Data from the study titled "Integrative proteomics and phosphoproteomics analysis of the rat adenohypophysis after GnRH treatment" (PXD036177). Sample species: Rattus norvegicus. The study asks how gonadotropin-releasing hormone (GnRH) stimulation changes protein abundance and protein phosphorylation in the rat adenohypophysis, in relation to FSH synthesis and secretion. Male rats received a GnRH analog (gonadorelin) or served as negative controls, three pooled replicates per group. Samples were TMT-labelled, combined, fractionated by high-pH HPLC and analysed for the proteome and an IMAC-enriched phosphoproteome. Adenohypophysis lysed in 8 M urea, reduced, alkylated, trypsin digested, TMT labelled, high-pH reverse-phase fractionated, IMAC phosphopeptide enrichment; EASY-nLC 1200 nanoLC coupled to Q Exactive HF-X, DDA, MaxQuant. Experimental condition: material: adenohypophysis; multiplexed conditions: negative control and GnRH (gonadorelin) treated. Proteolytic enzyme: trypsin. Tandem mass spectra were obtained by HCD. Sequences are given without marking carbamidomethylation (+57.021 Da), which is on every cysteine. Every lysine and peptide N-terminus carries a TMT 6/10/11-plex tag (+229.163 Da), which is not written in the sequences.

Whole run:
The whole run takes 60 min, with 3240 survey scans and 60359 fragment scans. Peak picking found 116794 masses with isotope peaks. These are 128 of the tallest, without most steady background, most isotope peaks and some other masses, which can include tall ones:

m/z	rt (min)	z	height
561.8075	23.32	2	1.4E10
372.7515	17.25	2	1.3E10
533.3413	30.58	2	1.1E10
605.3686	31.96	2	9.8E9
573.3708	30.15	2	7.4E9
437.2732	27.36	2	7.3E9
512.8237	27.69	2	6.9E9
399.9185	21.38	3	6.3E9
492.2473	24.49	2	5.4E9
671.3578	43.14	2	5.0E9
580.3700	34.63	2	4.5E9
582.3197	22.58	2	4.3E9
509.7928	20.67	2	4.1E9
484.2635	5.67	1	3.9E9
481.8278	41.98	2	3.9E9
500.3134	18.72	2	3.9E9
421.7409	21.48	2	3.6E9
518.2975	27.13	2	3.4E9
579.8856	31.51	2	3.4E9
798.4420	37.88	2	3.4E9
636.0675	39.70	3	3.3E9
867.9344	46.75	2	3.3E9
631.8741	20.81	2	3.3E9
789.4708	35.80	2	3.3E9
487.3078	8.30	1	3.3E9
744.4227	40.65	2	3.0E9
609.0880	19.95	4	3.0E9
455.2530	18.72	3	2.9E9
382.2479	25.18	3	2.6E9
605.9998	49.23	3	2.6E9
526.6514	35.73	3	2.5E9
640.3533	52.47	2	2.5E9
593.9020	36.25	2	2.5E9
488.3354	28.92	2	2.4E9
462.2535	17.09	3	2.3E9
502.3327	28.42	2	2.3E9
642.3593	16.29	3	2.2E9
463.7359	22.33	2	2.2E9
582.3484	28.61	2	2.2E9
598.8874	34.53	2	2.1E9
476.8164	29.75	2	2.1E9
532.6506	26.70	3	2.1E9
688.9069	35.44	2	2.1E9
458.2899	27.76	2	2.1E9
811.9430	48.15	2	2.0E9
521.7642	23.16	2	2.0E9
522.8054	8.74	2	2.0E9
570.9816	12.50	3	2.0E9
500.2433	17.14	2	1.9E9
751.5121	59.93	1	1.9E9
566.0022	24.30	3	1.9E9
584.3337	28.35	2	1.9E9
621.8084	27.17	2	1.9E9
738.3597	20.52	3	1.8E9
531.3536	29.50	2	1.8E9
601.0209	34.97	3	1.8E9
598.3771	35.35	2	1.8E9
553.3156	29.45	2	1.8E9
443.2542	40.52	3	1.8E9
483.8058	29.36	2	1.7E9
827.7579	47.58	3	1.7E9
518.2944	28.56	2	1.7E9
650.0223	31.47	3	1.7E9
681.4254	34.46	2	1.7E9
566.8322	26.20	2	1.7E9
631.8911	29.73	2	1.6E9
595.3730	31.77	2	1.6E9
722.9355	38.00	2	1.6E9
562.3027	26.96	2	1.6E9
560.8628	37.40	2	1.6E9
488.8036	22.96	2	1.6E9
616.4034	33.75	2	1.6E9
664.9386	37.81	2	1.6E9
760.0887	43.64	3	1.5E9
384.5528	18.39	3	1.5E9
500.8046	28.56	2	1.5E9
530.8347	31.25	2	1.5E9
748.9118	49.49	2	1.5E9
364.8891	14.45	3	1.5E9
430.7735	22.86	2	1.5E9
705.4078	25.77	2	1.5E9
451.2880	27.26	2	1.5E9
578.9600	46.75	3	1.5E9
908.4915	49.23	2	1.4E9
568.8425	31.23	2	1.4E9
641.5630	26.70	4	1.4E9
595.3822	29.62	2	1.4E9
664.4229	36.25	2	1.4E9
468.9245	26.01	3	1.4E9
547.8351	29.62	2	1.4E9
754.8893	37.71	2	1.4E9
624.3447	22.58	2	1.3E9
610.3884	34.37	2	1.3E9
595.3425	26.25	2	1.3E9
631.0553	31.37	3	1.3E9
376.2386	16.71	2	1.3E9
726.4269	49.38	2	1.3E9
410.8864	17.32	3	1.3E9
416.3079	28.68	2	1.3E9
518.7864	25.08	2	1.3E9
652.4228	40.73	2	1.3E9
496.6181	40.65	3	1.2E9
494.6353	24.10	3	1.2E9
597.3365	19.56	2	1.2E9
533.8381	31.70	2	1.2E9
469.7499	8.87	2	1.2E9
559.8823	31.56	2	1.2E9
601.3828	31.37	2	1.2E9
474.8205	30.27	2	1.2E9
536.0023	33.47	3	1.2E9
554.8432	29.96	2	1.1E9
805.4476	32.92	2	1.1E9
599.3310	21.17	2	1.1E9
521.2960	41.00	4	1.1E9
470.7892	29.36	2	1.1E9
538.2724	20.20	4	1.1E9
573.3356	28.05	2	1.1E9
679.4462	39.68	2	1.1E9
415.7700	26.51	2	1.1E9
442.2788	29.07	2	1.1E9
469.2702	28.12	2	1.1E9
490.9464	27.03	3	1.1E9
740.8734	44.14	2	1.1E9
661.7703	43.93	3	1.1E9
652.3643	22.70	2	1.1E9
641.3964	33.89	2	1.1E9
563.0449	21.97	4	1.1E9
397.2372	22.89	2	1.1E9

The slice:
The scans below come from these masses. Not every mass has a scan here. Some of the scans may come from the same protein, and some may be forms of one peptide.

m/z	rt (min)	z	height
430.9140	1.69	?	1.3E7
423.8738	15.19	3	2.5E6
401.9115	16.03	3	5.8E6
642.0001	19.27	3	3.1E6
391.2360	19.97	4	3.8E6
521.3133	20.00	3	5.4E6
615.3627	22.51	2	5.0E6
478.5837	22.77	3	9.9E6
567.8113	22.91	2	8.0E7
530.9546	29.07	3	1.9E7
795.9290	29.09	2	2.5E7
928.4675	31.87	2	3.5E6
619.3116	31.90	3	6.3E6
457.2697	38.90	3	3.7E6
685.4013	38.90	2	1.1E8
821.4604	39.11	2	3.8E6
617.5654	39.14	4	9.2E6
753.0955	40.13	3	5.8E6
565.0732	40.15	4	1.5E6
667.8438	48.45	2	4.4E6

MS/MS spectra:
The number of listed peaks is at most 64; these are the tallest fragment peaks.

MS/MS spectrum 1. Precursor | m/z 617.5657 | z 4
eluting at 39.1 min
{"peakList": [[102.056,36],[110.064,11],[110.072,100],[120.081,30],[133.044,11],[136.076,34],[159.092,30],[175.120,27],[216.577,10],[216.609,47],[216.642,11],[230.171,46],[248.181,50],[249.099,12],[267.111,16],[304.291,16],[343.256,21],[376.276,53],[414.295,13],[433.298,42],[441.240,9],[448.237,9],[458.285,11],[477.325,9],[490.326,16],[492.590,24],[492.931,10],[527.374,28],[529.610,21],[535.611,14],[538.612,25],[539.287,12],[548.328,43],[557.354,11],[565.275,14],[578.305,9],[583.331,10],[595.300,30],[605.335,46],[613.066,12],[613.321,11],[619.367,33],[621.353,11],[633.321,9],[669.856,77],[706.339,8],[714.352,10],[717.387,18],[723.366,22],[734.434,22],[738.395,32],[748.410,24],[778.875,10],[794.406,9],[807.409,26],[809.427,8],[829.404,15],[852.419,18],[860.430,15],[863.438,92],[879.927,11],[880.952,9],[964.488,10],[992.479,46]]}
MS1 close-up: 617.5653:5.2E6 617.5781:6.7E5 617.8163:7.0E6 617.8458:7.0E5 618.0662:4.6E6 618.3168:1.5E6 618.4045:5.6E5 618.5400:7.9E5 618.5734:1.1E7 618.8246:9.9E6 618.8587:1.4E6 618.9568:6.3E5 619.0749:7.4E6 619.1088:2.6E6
Plausible peptides: {"LFEEDEHEKEQFCIR": "confident"}
Source protein: A-kinase anchor protein 2 (Akap2, Q5U301)
Assignments:
m/z 175.120: y1
m/z 448.237: y3
m/z 595.300: y4
m/z 723.366: y5
m/z 852.419: y6
m/z 605.335: y7++
m/z 669.856: y8++
m/z 738.395: y9++
m/z 492.590: y9+++
m/z 535.611: y10+++
m/z 860.430: y11++
m/z 343.256: b1
m/z 490.326: b2
m/z 619.367: b3
m/z 748.410: b4
m/z 863.438: b5
m/z 992.479: b6
m/z 565.275: b7++
m/z 539.287: b9+++
m/z 706.339: y5-NH3
m/z 794.406: y10-NH3++
m/z 964.488: a6
m/z 613.066: parent-H2O++++
m/z 249.099: internal-EH-H2O
m/z 267.111: internal-EH
m/z 102.056: imm(E)
m/z 110.072: imm(H)
m/z 120.081: imm(F)
m/z 133.044: imm(C(cam))
m/z 230.171: cleaved tag
m/z 613.321: parent-H2O++++ isotope

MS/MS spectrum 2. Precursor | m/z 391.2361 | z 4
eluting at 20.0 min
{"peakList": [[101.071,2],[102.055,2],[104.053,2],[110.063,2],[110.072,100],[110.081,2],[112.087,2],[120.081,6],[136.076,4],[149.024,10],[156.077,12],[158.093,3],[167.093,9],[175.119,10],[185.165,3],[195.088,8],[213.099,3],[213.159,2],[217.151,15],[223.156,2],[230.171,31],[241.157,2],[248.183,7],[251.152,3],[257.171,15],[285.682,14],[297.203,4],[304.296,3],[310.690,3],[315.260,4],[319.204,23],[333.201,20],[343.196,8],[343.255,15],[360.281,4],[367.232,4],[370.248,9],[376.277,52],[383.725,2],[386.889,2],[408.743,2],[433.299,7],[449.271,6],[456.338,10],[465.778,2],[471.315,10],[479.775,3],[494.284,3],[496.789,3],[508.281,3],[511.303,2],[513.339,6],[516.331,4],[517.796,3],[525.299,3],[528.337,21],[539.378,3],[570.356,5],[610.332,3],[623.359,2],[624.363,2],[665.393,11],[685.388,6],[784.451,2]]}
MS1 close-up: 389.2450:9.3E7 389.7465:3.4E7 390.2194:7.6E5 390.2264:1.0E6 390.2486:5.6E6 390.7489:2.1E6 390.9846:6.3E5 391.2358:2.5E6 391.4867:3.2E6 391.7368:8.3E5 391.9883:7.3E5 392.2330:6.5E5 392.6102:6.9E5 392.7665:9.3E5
Plausible peptides: {"LQGHIVDGHK": "confident"}
Source protein: RNA binding motif protein 19 (Rbm19, A0ABK0LLW4)
Assignments:
m/z 376.277: y1
m/z 513.339: y2
m/z 257.171: y2++
m/z 570.356: y3
m/z 285.682: y3++
m/z 685.388: y4
m/z 343.196: y4++
m/z 784.451: y5
m/z 449.271: y6++
m/z 517.796: y7++
m/z 610.332: y9++
m/z 343.255: b1
m/z 471.315: b2
m/z 528.337: b3
m/z 665.393: b4
m/z 333.201: b4++
m/z 496.789: b7++
m/z 525.299: b8++
m/z 383.725: y5-H2O++
m/z 511.303: b3-NH3
m/z 315.260: a1
m/z 167.093: internal-GH-CO
m/z 185.165: internal-IV-CO
m/z 195.088: internal-GH
m/z 213.159: internal-IV
m/z 223.156: internal-HI-CO
m/z 251.152: internal-HI
m/z 101.071: imm(Q)
m/z 110.072: imm(H)
m/z 230.171: cleaved tag

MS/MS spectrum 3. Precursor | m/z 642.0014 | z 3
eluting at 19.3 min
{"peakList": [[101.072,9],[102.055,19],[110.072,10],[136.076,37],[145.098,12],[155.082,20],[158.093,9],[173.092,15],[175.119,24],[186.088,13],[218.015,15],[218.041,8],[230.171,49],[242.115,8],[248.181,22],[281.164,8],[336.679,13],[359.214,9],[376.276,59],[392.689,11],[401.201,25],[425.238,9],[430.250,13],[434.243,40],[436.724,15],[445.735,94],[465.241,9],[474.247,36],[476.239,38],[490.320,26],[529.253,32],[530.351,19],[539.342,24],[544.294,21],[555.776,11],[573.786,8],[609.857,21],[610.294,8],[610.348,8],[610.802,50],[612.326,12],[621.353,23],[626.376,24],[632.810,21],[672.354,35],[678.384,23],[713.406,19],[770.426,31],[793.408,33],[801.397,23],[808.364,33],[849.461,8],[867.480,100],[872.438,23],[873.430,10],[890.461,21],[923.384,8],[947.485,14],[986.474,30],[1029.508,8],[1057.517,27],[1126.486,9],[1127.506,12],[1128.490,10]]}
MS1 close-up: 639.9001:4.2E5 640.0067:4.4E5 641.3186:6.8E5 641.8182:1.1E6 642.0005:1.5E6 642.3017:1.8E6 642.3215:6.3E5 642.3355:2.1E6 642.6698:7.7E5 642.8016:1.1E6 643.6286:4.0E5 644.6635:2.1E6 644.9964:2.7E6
Plausible peptides: {"EANQEANAPGSSYK": "confident"}
Source protein: RNA binding motif protein 19 (Rbm19, A0ABK0LLW4)
Assignments:
m/z 376.276: y1
m/z 539.342: y2
m/z 626.376: y3
m/z 713.406: y4
m/z 770.426: y5
m/z 867.480: y6
m/z 434.243: y6++
m/z 359.214: b1
m/z 430.250: b2
m/z 544.294: b3
m/z 672.354: b4
m/z 801.397: b5
m/z 872.438: b6
m/z 986.474: b7
m/z 1057.517: b8
m/z 849.461: y6-H2O
m/z 425.238: y6-H2O++
m/z 242.115: internal-PGS
m/z 101.072: imm(Q)
m/z 102.055: imm(E)
m/z 136.076: imm(Y)
m/z 230.171: cleaved tag

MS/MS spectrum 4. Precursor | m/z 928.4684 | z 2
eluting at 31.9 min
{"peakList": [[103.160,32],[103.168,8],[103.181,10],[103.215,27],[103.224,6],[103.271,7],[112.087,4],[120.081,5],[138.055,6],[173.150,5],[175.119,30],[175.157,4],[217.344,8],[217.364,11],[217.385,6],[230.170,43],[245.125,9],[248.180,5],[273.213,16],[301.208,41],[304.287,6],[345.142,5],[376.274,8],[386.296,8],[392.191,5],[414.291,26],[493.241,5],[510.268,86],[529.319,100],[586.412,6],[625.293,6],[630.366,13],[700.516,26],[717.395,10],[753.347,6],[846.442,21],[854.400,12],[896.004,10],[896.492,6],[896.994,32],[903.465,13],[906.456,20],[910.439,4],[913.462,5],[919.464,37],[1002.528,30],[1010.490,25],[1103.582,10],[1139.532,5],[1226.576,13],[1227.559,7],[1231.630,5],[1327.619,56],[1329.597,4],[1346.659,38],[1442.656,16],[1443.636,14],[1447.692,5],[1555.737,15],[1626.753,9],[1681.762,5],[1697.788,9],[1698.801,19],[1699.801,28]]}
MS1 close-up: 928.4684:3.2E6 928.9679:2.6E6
Plausible peptides: {"ALDTSEGVTQDTFSR": "confident"}
Source protein: Collagen alpha-3(VI) chain (Col6a3, A0A8I6AHL9)
Assignments:
m/z 175.119: y1
m/z 510.268: y4
m/z 625.293: y5
m/z 753.347: y6
m/z 854.400: y7
m/z 1010.490: y9
m/z 1139.532: y10
m/z 1226.576: y11
m/z 1327.619: y12
m/z 1442.656: y13
m/z 1555.737: y14
m/z 301.208: b1
m/z 414.291: b2
m/z 529.319: b3
m/z 630.366: b4
m/z 717.395: b5
m/z 846.442: b6
m/z 903.465: b7
m/z 1002.528: b8
m/z 1103.582: b9
m/z 1231.630: b10
m/z 1346.659: b11
m/z 1447.692: b12
m/z 245.125: y2-NH3
m/z 392.191: y3-NH3
m/z 493.241: y4-NH3
m/z 273.213: a1
m/z 386.296: a2
m/z 919.464: parent-H2O++
m/z 345.142: internal-TQD
m/z 112.087: imm(R-NH3)
m/z 120.081: imm(F)
m/z 230.170: cleaved tag

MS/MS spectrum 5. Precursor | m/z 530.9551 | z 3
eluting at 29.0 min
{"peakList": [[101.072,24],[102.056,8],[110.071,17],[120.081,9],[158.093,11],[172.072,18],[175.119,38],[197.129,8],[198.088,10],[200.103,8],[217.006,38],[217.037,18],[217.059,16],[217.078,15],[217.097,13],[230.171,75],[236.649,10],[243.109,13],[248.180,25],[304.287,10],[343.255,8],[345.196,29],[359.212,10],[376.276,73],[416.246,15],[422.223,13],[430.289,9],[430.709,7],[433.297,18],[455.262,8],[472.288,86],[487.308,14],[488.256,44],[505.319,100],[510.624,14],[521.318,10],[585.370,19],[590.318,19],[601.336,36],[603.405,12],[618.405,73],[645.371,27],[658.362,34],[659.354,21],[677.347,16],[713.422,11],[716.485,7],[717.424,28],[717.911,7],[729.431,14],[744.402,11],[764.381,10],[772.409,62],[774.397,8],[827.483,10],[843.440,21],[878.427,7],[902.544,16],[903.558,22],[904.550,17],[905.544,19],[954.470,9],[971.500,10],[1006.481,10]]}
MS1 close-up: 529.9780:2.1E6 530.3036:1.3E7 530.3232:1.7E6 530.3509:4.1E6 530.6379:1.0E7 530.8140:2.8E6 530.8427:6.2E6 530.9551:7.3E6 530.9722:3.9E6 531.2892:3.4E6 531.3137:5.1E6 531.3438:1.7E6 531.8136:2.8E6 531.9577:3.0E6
Plausible peptides: {"ISCSSNQLPTVR": "confident"}
Source protein: Collagen alpha-3(VI) chain (Col6a3, A0A8I6AHL9)
Assignments:
m/z 175.119: y1
m/z 472.288: y4
m/z 236.649: y4++
m/z 585.370: y5
m/z 713.422: y6
m/z 827.483: y7
m/z 343.255: b1
m/z 430.289: b2
m/z 590.318: b3
m/z 677.347: b4
m/z 764.381: b5
m/z 878.427: b6
m/z 1006.481: b7
m/z 158.093: y1-NH3
m/z 455.262: y4-NH3
m/z 101.072: imm(Q)
m/z 230.171: cleaved tag
Likely also present: EEIGNAQLEK (3+, m/z 530.30): y1 376.276, b2 488.256, y2 505.319, b3 601.336, y3 618.405, b4 658.362, b5 772.409, b6 843.440, b7 971.500

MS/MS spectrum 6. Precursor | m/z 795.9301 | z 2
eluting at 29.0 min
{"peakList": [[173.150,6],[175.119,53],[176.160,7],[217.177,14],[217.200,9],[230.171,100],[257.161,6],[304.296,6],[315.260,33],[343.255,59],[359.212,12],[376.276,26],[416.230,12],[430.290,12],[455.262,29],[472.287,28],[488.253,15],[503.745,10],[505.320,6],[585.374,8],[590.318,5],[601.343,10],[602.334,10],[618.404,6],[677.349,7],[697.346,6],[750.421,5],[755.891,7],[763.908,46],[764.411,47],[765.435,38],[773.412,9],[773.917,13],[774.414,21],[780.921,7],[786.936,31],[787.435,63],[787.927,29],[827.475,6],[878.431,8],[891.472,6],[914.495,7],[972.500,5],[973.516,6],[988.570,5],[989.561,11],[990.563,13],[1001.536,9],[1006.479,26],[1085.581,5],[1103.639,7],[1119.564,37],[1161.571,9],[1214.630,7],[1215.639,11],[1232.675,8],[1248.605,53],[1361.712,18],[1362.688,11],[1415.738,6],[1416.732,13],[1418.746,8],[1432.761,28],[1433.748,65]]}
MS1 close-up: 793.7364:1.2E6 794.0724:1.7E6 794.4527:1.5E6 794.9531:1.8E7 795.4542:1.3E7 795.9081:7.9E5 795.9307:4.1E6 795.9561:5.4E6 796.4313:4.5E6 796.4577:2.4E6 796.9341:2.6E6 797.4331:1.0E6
The same neutral mass as scan 5, in a different charge state and at about the same time. The peaks in common include that scan's b3, b4, b6, b7, y1, y4, y5 and y7.
Plausible peptides: {"ISCSSNQLPTVR": "confident"}
Source protein: Collagen alpha-3(VI) chain (Col6a3, A0A8I6AHL9)
Assignments:
m/z 175.119: y1
m/z 472.287: y4
m/z 585.374: y5
m/z 827.475: y7
m/z 914.495: y8
m/z 1001.536: y9
m/z 1161.571: y10
m/z 1248.605: y11
m/z 343.255: b1
m/z 430.290: b2
m/z 590.318: b3
m/z 677.349: b4
m/z 878.431: b6
m/z 1006.479: b7
m/z 1119.564: b8
m/z 1416.732: b11
m/z 257.161: y2-NH3
m/z 455.262: y4-NH3
m/z 315.260: a1
m/z 786.936: parent-H2O++
m/z 230.171: cleaved tag

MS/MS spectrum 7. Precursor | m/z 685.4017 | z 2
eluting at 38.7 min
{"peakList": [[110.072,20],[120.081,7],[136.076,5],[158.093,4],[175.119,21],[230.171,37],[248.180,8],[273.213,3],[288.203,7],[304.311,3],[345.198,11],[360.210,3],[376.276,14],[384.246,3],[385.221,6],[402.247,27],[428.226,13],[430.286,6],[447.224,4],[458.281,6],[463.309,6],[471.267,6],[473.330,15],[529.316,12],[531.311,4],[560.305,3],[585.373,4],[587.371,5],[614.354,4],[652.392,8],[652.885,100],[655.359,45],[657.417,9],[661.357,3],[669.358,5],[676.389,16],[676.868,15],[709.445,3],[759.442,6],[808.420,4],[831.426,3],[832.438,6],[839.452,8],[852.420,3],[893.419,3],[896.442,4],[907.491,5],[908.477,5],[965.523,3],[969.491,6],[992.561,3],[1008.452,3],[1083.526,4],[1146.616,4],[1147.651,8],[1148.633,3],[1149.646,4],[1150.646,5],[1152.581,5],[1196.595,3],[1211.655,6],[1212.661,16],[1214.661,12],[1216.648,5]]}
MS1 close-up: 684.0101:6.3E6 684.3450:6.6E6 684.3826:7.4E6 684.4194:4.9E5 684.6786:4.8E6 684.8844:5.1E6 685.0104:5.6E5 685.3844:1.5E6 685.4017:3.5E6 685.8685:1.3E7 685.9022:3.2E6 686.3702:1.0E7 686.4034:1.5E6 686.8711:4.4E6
Plausible peptides: {"GCLTFVSK": "fairly confident"}
Source protein: Actin-related protein 2/3 complex subunit 1A (Arpc1a, Q99PD4)
Assignments:
m/z 376.276: y1
m/z 463.309: y2
m/z 709.445: y4
m/z 447.224: b2
m/z 560.305: b3
m/z 661.357: b4
m/z 808.420: b5
m/z 907.491: b6
m/z 676.389: parent-H2O++
m/z 120.081: imm(F)
m/z 230.171: cleaved tag

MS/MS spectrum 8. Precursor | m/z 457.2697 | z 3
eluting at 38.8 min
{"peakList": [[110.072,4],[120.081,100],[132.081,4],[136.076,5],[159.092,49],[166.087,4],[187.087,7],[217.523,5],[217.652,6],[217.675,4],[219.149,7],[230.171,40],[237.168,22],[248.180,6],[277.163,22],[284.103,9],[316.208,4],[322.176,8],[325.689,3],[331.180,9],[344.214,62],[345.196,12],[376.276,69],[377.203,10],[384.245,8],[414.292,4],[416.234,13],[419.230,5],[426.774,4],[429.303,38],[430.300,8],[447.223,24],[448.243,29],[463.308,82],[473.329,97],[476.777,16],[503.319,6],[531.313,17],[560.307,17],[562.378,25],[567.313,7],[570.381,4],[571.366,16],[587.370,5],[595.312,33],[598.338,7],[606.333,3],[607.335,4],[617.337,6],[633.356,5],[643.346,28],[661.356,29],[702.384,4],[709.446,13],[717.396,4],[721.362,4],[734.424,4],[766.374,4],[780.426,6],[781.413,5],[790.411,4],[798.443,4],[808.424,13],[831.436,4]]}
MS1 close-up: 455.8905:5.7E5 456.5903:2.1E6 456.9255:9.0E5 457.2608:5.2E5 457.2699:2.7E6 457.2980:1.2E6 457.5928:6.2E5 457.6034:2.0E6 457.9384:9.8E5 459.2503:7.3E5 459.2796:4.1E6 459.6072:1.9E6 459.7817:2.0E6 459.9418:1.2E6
Same neutral mass as scan 7, in a different charge state and at about the same time. The peaks in common include that scan's b2, b3, b4, b5, y1, y2 and y4.
Plausible peptides: {"GCLTFVSK": "confident"}
Source protein: Actin-related protein 2/3 complex subunit 1A (Arpc1a, Q99PD4)
Assignments:
m/z 376.276: y1
m/z 463.308: y2
m/z 562.378: y3
m/z 709.446: y4
m/z 447.223: b2
m/z 560.307: b3
m/z 661.356: b4
m/z 808.424: b5
m/z 643.346: b4-H2O
m/z 790.411: b5-H2O
m/z 419.230: a2
m/z 633.356: a4
m/z 780.426: a5
m/z 120.081: imm(F)
m/z 230.171: cleaved tag

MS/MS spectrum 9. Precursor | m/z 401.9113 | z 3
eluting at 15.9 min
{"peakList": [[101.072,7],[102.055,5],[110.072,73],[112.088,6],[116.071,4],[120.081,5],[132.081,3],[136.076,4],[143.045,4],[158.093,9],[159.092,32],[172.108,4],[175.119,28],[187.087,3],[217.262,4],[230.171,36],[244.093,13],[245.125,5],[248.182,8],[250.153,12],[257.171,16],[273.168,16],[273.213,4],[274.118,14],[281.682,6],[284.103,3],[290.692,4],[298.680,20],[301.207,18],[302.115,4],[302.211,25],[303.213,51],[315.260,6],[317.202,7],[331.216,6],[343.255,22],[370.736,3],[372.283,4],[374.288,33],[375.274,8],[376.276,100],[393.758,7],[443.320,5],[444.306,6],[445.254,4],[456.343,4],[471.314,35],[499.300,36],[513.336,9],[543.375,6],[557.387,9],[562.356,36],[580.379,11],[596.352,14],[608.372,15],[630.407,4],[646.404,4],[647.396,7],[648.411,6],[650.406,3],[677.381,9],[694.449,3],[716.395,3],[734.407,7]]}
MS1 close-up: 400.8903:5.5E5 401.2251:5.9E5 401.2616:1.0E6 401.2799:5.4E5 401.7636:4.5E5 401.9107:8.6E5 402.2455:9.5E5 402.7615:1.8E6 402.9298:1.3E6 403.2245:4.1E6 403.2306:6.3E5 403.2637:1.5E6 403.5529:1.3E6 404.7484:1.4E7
Plausible peptides: {"LQHPPAGVR": "confident"}
Source protein: ubiquitinyl hydrolase 1 (Otud4, A0ABK0LA32)
Assignments:
m/z 175.119: y1
m/z 499.300: y5
m/z 250.153: y5++
m/z 596.352: y6
m/z 298.680: y6++
m/z 343.255: b1
m/z 471.314: b2
m/z 608.372: b3
m/z 158.093: y1-NH3
m/z 315.260: a1
m/z 443.320: a2
m/z 580.379: a3
m/z 101.072: imm(Q)
m/z 110.072: imm(H)
m/z 112.088: imm(R-NH3)
m/z 230.171: cleaved tag

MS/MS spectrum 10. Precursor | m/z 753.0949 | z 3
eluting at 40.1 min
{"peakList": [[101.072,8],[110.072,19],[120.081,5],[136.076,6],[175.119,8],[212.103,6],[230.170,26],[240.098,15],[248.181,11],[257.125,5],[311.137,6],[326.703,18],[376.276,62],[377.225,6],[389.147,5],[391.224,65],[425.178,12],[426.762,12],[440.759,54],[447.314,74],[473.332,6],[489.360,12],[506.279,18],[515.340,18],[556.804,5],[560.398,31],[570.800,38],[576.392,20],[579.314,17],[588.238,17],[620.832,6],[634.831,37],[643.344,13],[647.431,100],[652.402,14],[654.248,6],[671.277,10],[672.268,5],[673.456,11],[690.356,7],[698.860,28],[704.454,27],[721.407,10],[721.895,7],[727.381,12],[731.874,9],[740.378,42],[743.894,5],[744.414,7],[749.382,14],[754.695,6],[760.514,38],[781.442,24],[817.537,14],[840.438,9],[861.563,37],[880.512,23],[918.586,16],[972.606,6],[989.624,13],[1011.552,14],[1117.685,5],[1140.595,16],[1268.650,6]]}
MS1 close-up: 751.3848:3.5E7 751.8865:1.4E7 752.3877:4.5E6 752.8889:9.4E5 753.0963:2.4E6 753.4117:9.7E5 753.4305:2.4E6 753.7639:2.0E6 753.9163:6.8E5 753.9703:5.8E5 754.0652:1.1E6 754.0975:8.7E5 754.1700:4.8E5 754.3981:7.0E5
Plausible peptides: {"TAIHEVMEQQTISIAK": "confident"}
Source protein: DNA replication licensing factor MCM7 (Mcm7, A6KSS8)
Assignments:
m/z 376.276: y1
m/z 447.314: y2
m/z 560.398: y3
m/z 647.431: y4
m/z 760.514: y5
m/z 861.563: y6
m/z 989.624: y7
m/z 1117.685: y8
m/z 515.340: b3
m/z 652.402: b4
m/z 326.703: b4++
m/z 781.442: b5
m/z 391.224: b5++
m/z 880.512: b6
m/z 440.759: b6++
m/z 1011.552: b7
m/z 506.279: b7++
m/z 1140.595: b8
m/z 570.800: b8++
m/z 1268.650: b9
m/z 634.831: b9++
m/z 698.860: b10++
m/z 749.382: b11++
m/z 740.378: b11-H2O++
m/z 840.438: b13-H2O++
m/z 257.125: internal-QQ
m/z 389.147: internal-MEQ
m/z 101.072: imm(Q)
m/z 110.072: imm(H)
m/z 230.170: cleaved tag

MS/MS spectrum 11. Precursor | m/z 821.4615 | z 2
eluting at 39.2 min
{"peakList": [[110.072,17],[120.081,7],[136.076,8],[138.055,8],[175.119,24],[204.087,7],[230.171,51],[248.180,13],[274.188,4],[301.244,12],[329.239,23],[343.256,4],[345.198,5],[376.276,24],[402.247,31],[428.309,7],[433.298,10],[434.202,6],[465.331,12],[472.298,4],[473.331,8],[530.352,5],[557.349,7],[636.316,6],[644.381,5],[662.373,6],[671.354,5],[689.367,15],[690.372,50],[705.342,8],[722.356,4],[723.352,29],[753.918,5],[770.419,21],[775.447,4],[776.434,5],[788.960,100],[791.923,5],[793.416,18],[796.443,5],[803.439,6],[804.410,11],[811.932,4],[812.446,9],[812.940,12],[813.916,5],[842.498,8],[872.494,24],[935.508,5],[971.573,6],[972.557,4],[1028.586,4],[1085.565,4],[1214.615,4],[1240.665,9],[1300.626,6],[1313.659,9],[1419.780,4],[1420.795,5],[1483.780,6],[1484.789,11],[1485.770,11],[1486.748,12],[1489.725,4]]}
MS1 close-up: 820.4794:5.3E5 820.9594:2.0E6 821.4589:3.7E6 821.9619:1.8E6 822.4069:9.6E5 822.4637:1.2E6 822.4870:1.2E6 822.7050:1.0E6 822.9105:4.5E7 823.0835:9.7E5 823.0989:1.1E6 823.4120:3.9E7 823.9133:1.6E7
Plausible peptides: {"VVESLDVGPN(+0.98)QVR": "fairly confident"}
Source protein: Collagen alpha-3(VI) chain (Col6a3, A0A8I6AHL9)
Assignments:
m/z 175.119: y1
m/z 274.188: y2
m/z 402.247: y3
m/z 671.354: y6
m/z 770.419: y7
m/z 1085.565: y10
m/z 1214.615: y11
m/z 1313.659: y12
m/z 329.239: b1
m/z 428.309: b2
m/z 557.349: b3
m/z 644.381: b4
m/z 872.494: b6
m/z 971.573: b7
m/z 1028.586: b8
m/z 1240.665: b10
m/z 301.244: a1
m/z 812.446: parent-H2O++
m/z 812.940: parent-NH3++
m/z 230.171: cleaved tag

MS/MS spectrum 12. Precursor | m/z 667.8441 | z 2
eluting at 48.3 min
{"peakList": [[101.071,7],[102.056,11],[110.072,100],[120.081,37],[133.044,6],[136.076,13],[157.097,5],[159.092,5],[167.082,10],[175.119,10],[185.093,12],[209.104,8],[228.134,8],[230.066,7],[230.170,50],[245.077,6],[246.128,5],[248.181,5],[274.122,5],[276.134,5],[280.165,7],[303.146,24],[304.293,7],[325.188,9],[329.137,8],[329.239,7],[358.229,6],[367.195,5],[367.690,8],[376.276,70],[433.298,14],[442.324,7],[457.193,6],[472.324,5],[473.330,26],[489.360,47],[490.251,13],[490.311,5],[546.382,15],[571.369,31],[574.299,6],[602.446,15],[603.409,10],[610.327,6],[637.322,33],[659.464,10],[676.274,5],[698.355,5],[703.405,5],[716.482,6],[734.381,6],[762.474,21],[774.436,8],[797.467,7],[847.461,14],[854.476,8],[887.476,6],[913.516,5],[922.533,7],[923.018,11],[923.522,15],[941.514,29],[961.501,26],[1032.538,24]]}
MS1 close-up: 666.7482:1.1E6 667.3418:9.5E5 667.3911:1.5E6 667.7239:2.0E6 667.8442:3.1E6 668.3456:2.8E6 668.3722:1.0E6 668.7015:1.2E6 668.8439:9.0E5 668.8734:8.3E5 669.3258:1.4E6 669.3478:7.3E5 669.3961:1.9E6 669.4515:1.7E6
Plausible peptides: {"MEFPLNAHF": "confident"}
Source protein: Collagen alpha-3(VI) chain (Col6a3, A0A8I6AHL9)
Assignments:
m/z 303.146: y2
m/z 698.355: y6
m/z 490.251: b2
m/z 637.322: b3
m/z 734.381: b4
m/z 847.461: b5
m/z 961.501: b6
m/z 1032.538: b7
m/z 325.188: internal-PLN
m/z 102.056: imm(E)
m/z 110.072: imm(H)
m/z 120.081: imm(F)
m/z 230.170: cleaved tag

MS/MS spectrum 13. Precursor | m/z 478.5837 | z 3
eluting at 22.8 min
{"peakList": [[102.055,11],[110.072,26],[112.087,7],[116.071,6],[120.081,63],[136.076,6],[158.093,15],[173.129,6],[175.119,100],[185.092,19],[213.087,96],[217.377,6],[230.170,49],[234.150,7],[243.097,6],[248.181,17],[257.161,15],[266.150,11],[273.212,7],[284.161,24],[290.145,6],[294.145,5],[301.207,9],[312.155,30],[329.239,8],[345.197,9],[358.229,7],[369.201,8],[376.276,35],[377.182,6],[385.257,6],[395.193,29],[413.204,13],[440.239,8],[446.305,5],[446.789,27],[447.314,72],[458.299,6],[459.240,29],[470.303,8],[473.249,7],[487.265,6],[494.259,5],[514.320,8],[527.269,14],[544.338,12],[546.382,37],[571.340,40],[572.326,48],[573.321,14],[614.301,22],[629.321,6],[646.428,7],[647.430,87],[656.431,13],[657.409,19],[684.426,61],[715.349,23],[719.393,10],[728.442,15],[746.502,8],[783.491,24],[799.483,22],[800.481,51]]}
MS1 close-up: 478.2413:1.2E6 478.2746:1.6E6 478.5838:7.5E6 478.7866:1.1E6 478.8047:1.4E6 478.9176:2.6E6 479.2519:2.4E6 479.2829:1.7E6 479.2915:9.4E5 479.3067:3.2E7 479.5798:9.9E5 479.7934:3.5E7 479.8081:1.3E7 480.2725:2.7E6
Plausible peptides: {"N(+0.98)NLFTSSAGHR": "fairly confident", "NN(+0.98)LFTSSAGHR": "doubtful"}
Source protein: Collagen alpha-3(VI) chain (Col6a3, A0A8I6AHL9)
Assignments for the leading candidate:
m/z 175.119: y1
m/z 369.201: y3
m/z 440.239: y4
m/z 527.269: y5
m/z 614.301: y6
m/z 715.349: y7
m/z 345.197: b1
m/z 459.240: b2
m/z 572.326: b3
m/z 719.393: b4
m/z 158.093: y1-NH3
m/z 110.072: imm(H)
m/z 112.087: imm(R-NH3)
m/z 120.081: imm(F)
m/z 230.170: cleaved tag

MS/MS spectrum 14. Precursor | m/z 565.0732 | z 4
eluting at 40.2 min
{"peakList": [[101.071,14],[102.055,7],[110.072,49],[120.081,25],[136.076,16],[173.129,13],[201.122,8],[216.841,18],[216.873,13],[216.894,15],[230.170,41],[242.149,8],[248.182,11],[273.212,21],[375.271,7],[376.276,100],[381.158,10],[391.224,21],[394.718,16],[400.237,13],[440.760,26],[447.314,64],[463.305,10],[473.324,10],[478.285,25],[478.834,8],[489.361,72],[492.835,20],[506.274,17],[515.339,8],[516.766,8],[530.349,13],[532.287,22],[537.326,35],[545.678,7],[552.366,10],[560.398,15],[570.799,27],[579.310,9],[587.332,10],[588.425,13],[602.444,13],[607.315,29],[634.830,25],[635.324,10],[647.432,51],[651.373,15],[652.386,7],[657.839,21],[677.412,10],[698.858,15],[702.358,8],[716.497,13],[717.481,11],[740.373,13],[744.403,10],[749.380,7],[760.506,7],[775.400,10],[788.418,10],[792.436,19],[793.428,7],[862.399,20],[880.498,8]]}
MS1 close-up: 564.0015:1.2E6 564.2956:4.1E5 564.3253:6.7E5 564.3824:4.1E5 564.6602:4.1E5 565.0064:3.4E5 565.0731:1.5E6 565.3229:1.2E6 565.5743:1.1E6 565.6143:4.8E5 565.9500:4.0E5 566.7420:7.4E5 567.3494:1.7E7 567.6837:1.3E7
The same neutral mass as scan 10, at another charge and at about the same time. Recurring here: that scan's b9++, b10++, b11++, y1, y2, y3, y4 and y5.
Plausible peptides: {"TAIHEVMEQQTISIAK": "confident"}
Source protein: DNA replication licensing factor MCM7 (Mcm7, A6KSS8)
Assignments:
m/z 376.276: y1
m/z 447.314: y2
m/z 560.398: y3
m/z 647.432: y4
m/z 760.506: y5
m/z 515.339: b3
m/z 391.224: b5++
m/z 880.498: b6
m/z 440.760: b6++
m/z 506.274: b7++
m/z 570.799: b8++
m/z 634.830: b9++
m/z 698.858: b10++
m/z 749.380: b11++
m/z 740.373: b11-H2O++
m/z 101.071: imm(Q)
m/z 102.055: imm(E)
m/z 110.072: imm(H)
m/z 230.170: cleaved tag

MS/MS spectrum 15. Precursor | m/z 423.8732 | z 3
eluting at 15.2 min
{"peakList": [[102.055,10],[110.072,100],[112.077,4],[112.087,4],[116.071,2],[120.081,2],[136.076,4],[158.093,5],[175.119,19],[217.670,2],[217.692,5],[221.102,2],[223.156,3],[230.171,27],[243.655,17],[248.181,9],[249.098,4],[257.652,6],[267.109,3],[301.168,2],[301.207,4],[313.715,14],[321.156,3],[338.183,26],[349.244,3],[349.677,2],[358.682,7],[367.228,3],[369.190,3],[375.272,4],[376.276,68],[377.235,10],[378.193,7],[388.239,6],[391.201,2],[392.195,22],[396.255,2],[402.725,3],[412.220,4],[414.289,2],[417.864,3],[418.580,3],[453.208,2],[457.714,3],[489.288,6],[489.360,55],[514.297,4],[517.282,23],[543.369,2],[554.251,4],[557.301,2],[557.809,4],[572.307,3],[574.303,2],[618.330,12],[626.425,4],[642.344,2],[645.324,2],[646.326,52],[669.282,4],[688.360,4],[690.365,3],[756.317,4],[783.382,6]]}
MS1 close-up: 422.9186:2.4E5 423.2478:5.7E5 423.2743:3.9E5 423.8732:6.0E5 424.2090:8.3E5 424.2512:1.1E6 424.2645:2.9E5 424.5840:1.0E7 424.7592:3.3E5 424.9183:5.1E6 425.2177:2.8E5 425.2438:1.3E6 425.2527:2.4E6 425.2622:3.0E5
Plausible peptides: {"FHSDTDYR": "confident"}
Source protein: ubiquitinyl hydrolase 1 (Otud4, A0ABK0LA32)
Assignments:
m/z 175.119: y1
m/z 338.183: y2
m/z 453.208: y3
m/z 554.251: y4
m/z 669.282: y5
m/z 756.317: y6
m/z 377.235: b1
m/z 514.297: b2
m/z 257.652: b2++
m/z 301.168: b3++
m/z 358.682: b4++
m/z 158.093: y1-NH3
m/z 321.156: y2-NH3
m/z 349.677: b4-H2O++
m/z 457.714: b6-H2O++
m/z 349.244: a1
m/z 417.864: parent-H2O+++
m/z 110.072: imm(H)
m/z 112.087: imm(R-NH3)
m/z 120.081: imm(F)
m/z 136.076: imm(Y)
m/z 230.171: cleaved tag

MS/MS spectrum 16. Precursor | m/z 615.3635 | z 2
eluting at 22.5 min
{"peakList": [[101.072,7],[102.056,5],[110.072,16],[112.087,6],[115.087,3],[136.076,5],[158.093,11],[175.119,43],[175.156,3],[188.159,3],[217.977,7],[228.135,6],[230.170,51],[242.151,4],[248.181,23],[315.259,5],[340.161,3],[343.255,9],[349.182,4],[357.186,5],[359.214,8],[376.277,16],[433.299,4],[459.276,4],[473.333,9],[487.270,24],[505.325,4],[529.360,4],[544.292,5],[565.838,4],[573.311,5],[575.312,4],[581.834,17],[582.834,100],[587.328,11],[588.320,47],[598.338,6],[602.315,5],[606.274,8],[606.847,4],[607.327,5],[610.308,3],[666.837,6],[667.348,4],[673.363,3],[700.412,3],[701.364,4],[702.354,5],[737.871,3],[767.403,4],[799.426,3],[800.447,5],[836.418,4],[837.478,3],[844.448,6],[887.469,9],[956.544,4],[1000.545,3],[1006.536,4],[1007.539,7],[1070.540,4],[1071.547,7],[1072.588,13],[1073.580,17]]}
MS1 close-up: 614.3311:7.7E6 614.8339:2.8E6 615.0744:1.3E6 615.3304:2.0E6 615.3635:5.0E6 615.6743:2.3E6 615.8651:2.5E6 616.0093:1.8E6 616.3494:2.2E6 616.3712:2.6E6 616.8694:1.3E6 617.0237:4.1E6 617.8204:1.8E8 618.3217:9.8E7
Plausible peptides: {"LSVGNQQVR": "confident"}
Source protein: Collagen alpha-3(VI) chain (Col6a3, A0A8I6AHL9)
Assignments:
m/z 175.119: y1
m/z 701.364: y6
m/z 800.447: y7
m/z 887.469: y8
m/z 343.255: b1
m/z 529.360: b3
m/z 700.412: b5
m/z 956.544: b7
m/z 158.093: y1-NH3
m/z 315.259: a1
m/z 606.847: parent-NH3++
m/z 101.072: imm(Q)
m/z 112.087: imm(R-NH3)
m/z 230.170: cleaved tag

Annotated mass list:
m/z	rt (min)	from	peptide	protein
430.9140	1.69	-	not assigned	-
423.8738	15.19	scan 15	FHSDTDYR	Otud4
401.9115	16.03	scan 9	LQHPPAGVR	Otud4
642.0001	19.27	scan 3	EANQEANAPGSSYK	Rbm19
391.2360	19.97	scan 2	LQGHIVDGHK	Rbm19
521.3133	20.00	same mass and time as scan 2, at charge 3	LQGHIVDGHK	Rbm19
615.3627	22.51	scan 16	LSVGNQQVR	Col6a3
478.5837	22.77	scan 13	N(+0.98)NLFTSSAGHR (site uncertain)	Col6a3
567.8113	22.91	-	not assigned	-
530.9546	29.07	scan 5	ISCSSNQLPTVR	Col6a3
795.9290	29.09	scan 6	ISCSSNQLPTVR	Col6a3
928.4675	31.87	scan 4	ALDTSEGVTQDTFSR	Col6a3
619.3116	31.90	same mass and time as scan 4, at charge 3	ALDTSEGVTQDTFSR	Col6a3
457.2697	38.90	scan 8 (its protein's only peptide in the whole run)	GCLTFVSK	Arpc1a (rests on one peptide)
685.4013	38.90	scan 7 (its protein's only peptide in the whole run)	GCLTFVSK	Arpc1a (rests on one peptide)
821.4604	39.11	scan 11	VVESLDVGPN(+0.98)QVR	Col6a3
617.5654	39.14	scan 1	LFEEDEHEKEQFCIR	Akap2
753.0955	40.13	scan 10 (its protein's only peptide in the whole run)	TAIHEVMEQQTISIAK	Mcm7 (rests on one peptide)
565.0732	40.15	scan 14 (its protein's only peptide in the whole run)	TAIHEVMEQQTISIAK	Mcm7 (rests on one peptide)
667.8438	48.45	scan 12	MEFPLNAHF	Col6a3

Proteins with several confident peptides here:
- Scans 2 and 3: 2 peptides of RNA binding motif protein 19 (Rbm19, A0ABK0LLW4). These scans cover residues 537-550 and 843-852 of its 1009 residues.
- Scans 4, 5, 6, 11, 12, 13 and 16: 6 peptides of Collagen alpha-3(VI) chain (Col6a3, A0A8I6AHL9). These scans cover residues 272-280, 534-544, 1052-1064, 1280-1288, 1872-1883 and 2403-2417 of its 3316 residues.
- Scans 9 and 15: 2 peptides of ubiquitinyl hydrolase 1 (Otud4, A0ABK0LA32). These scans cover residues 353-360 and 379-387 of its 1106 residues.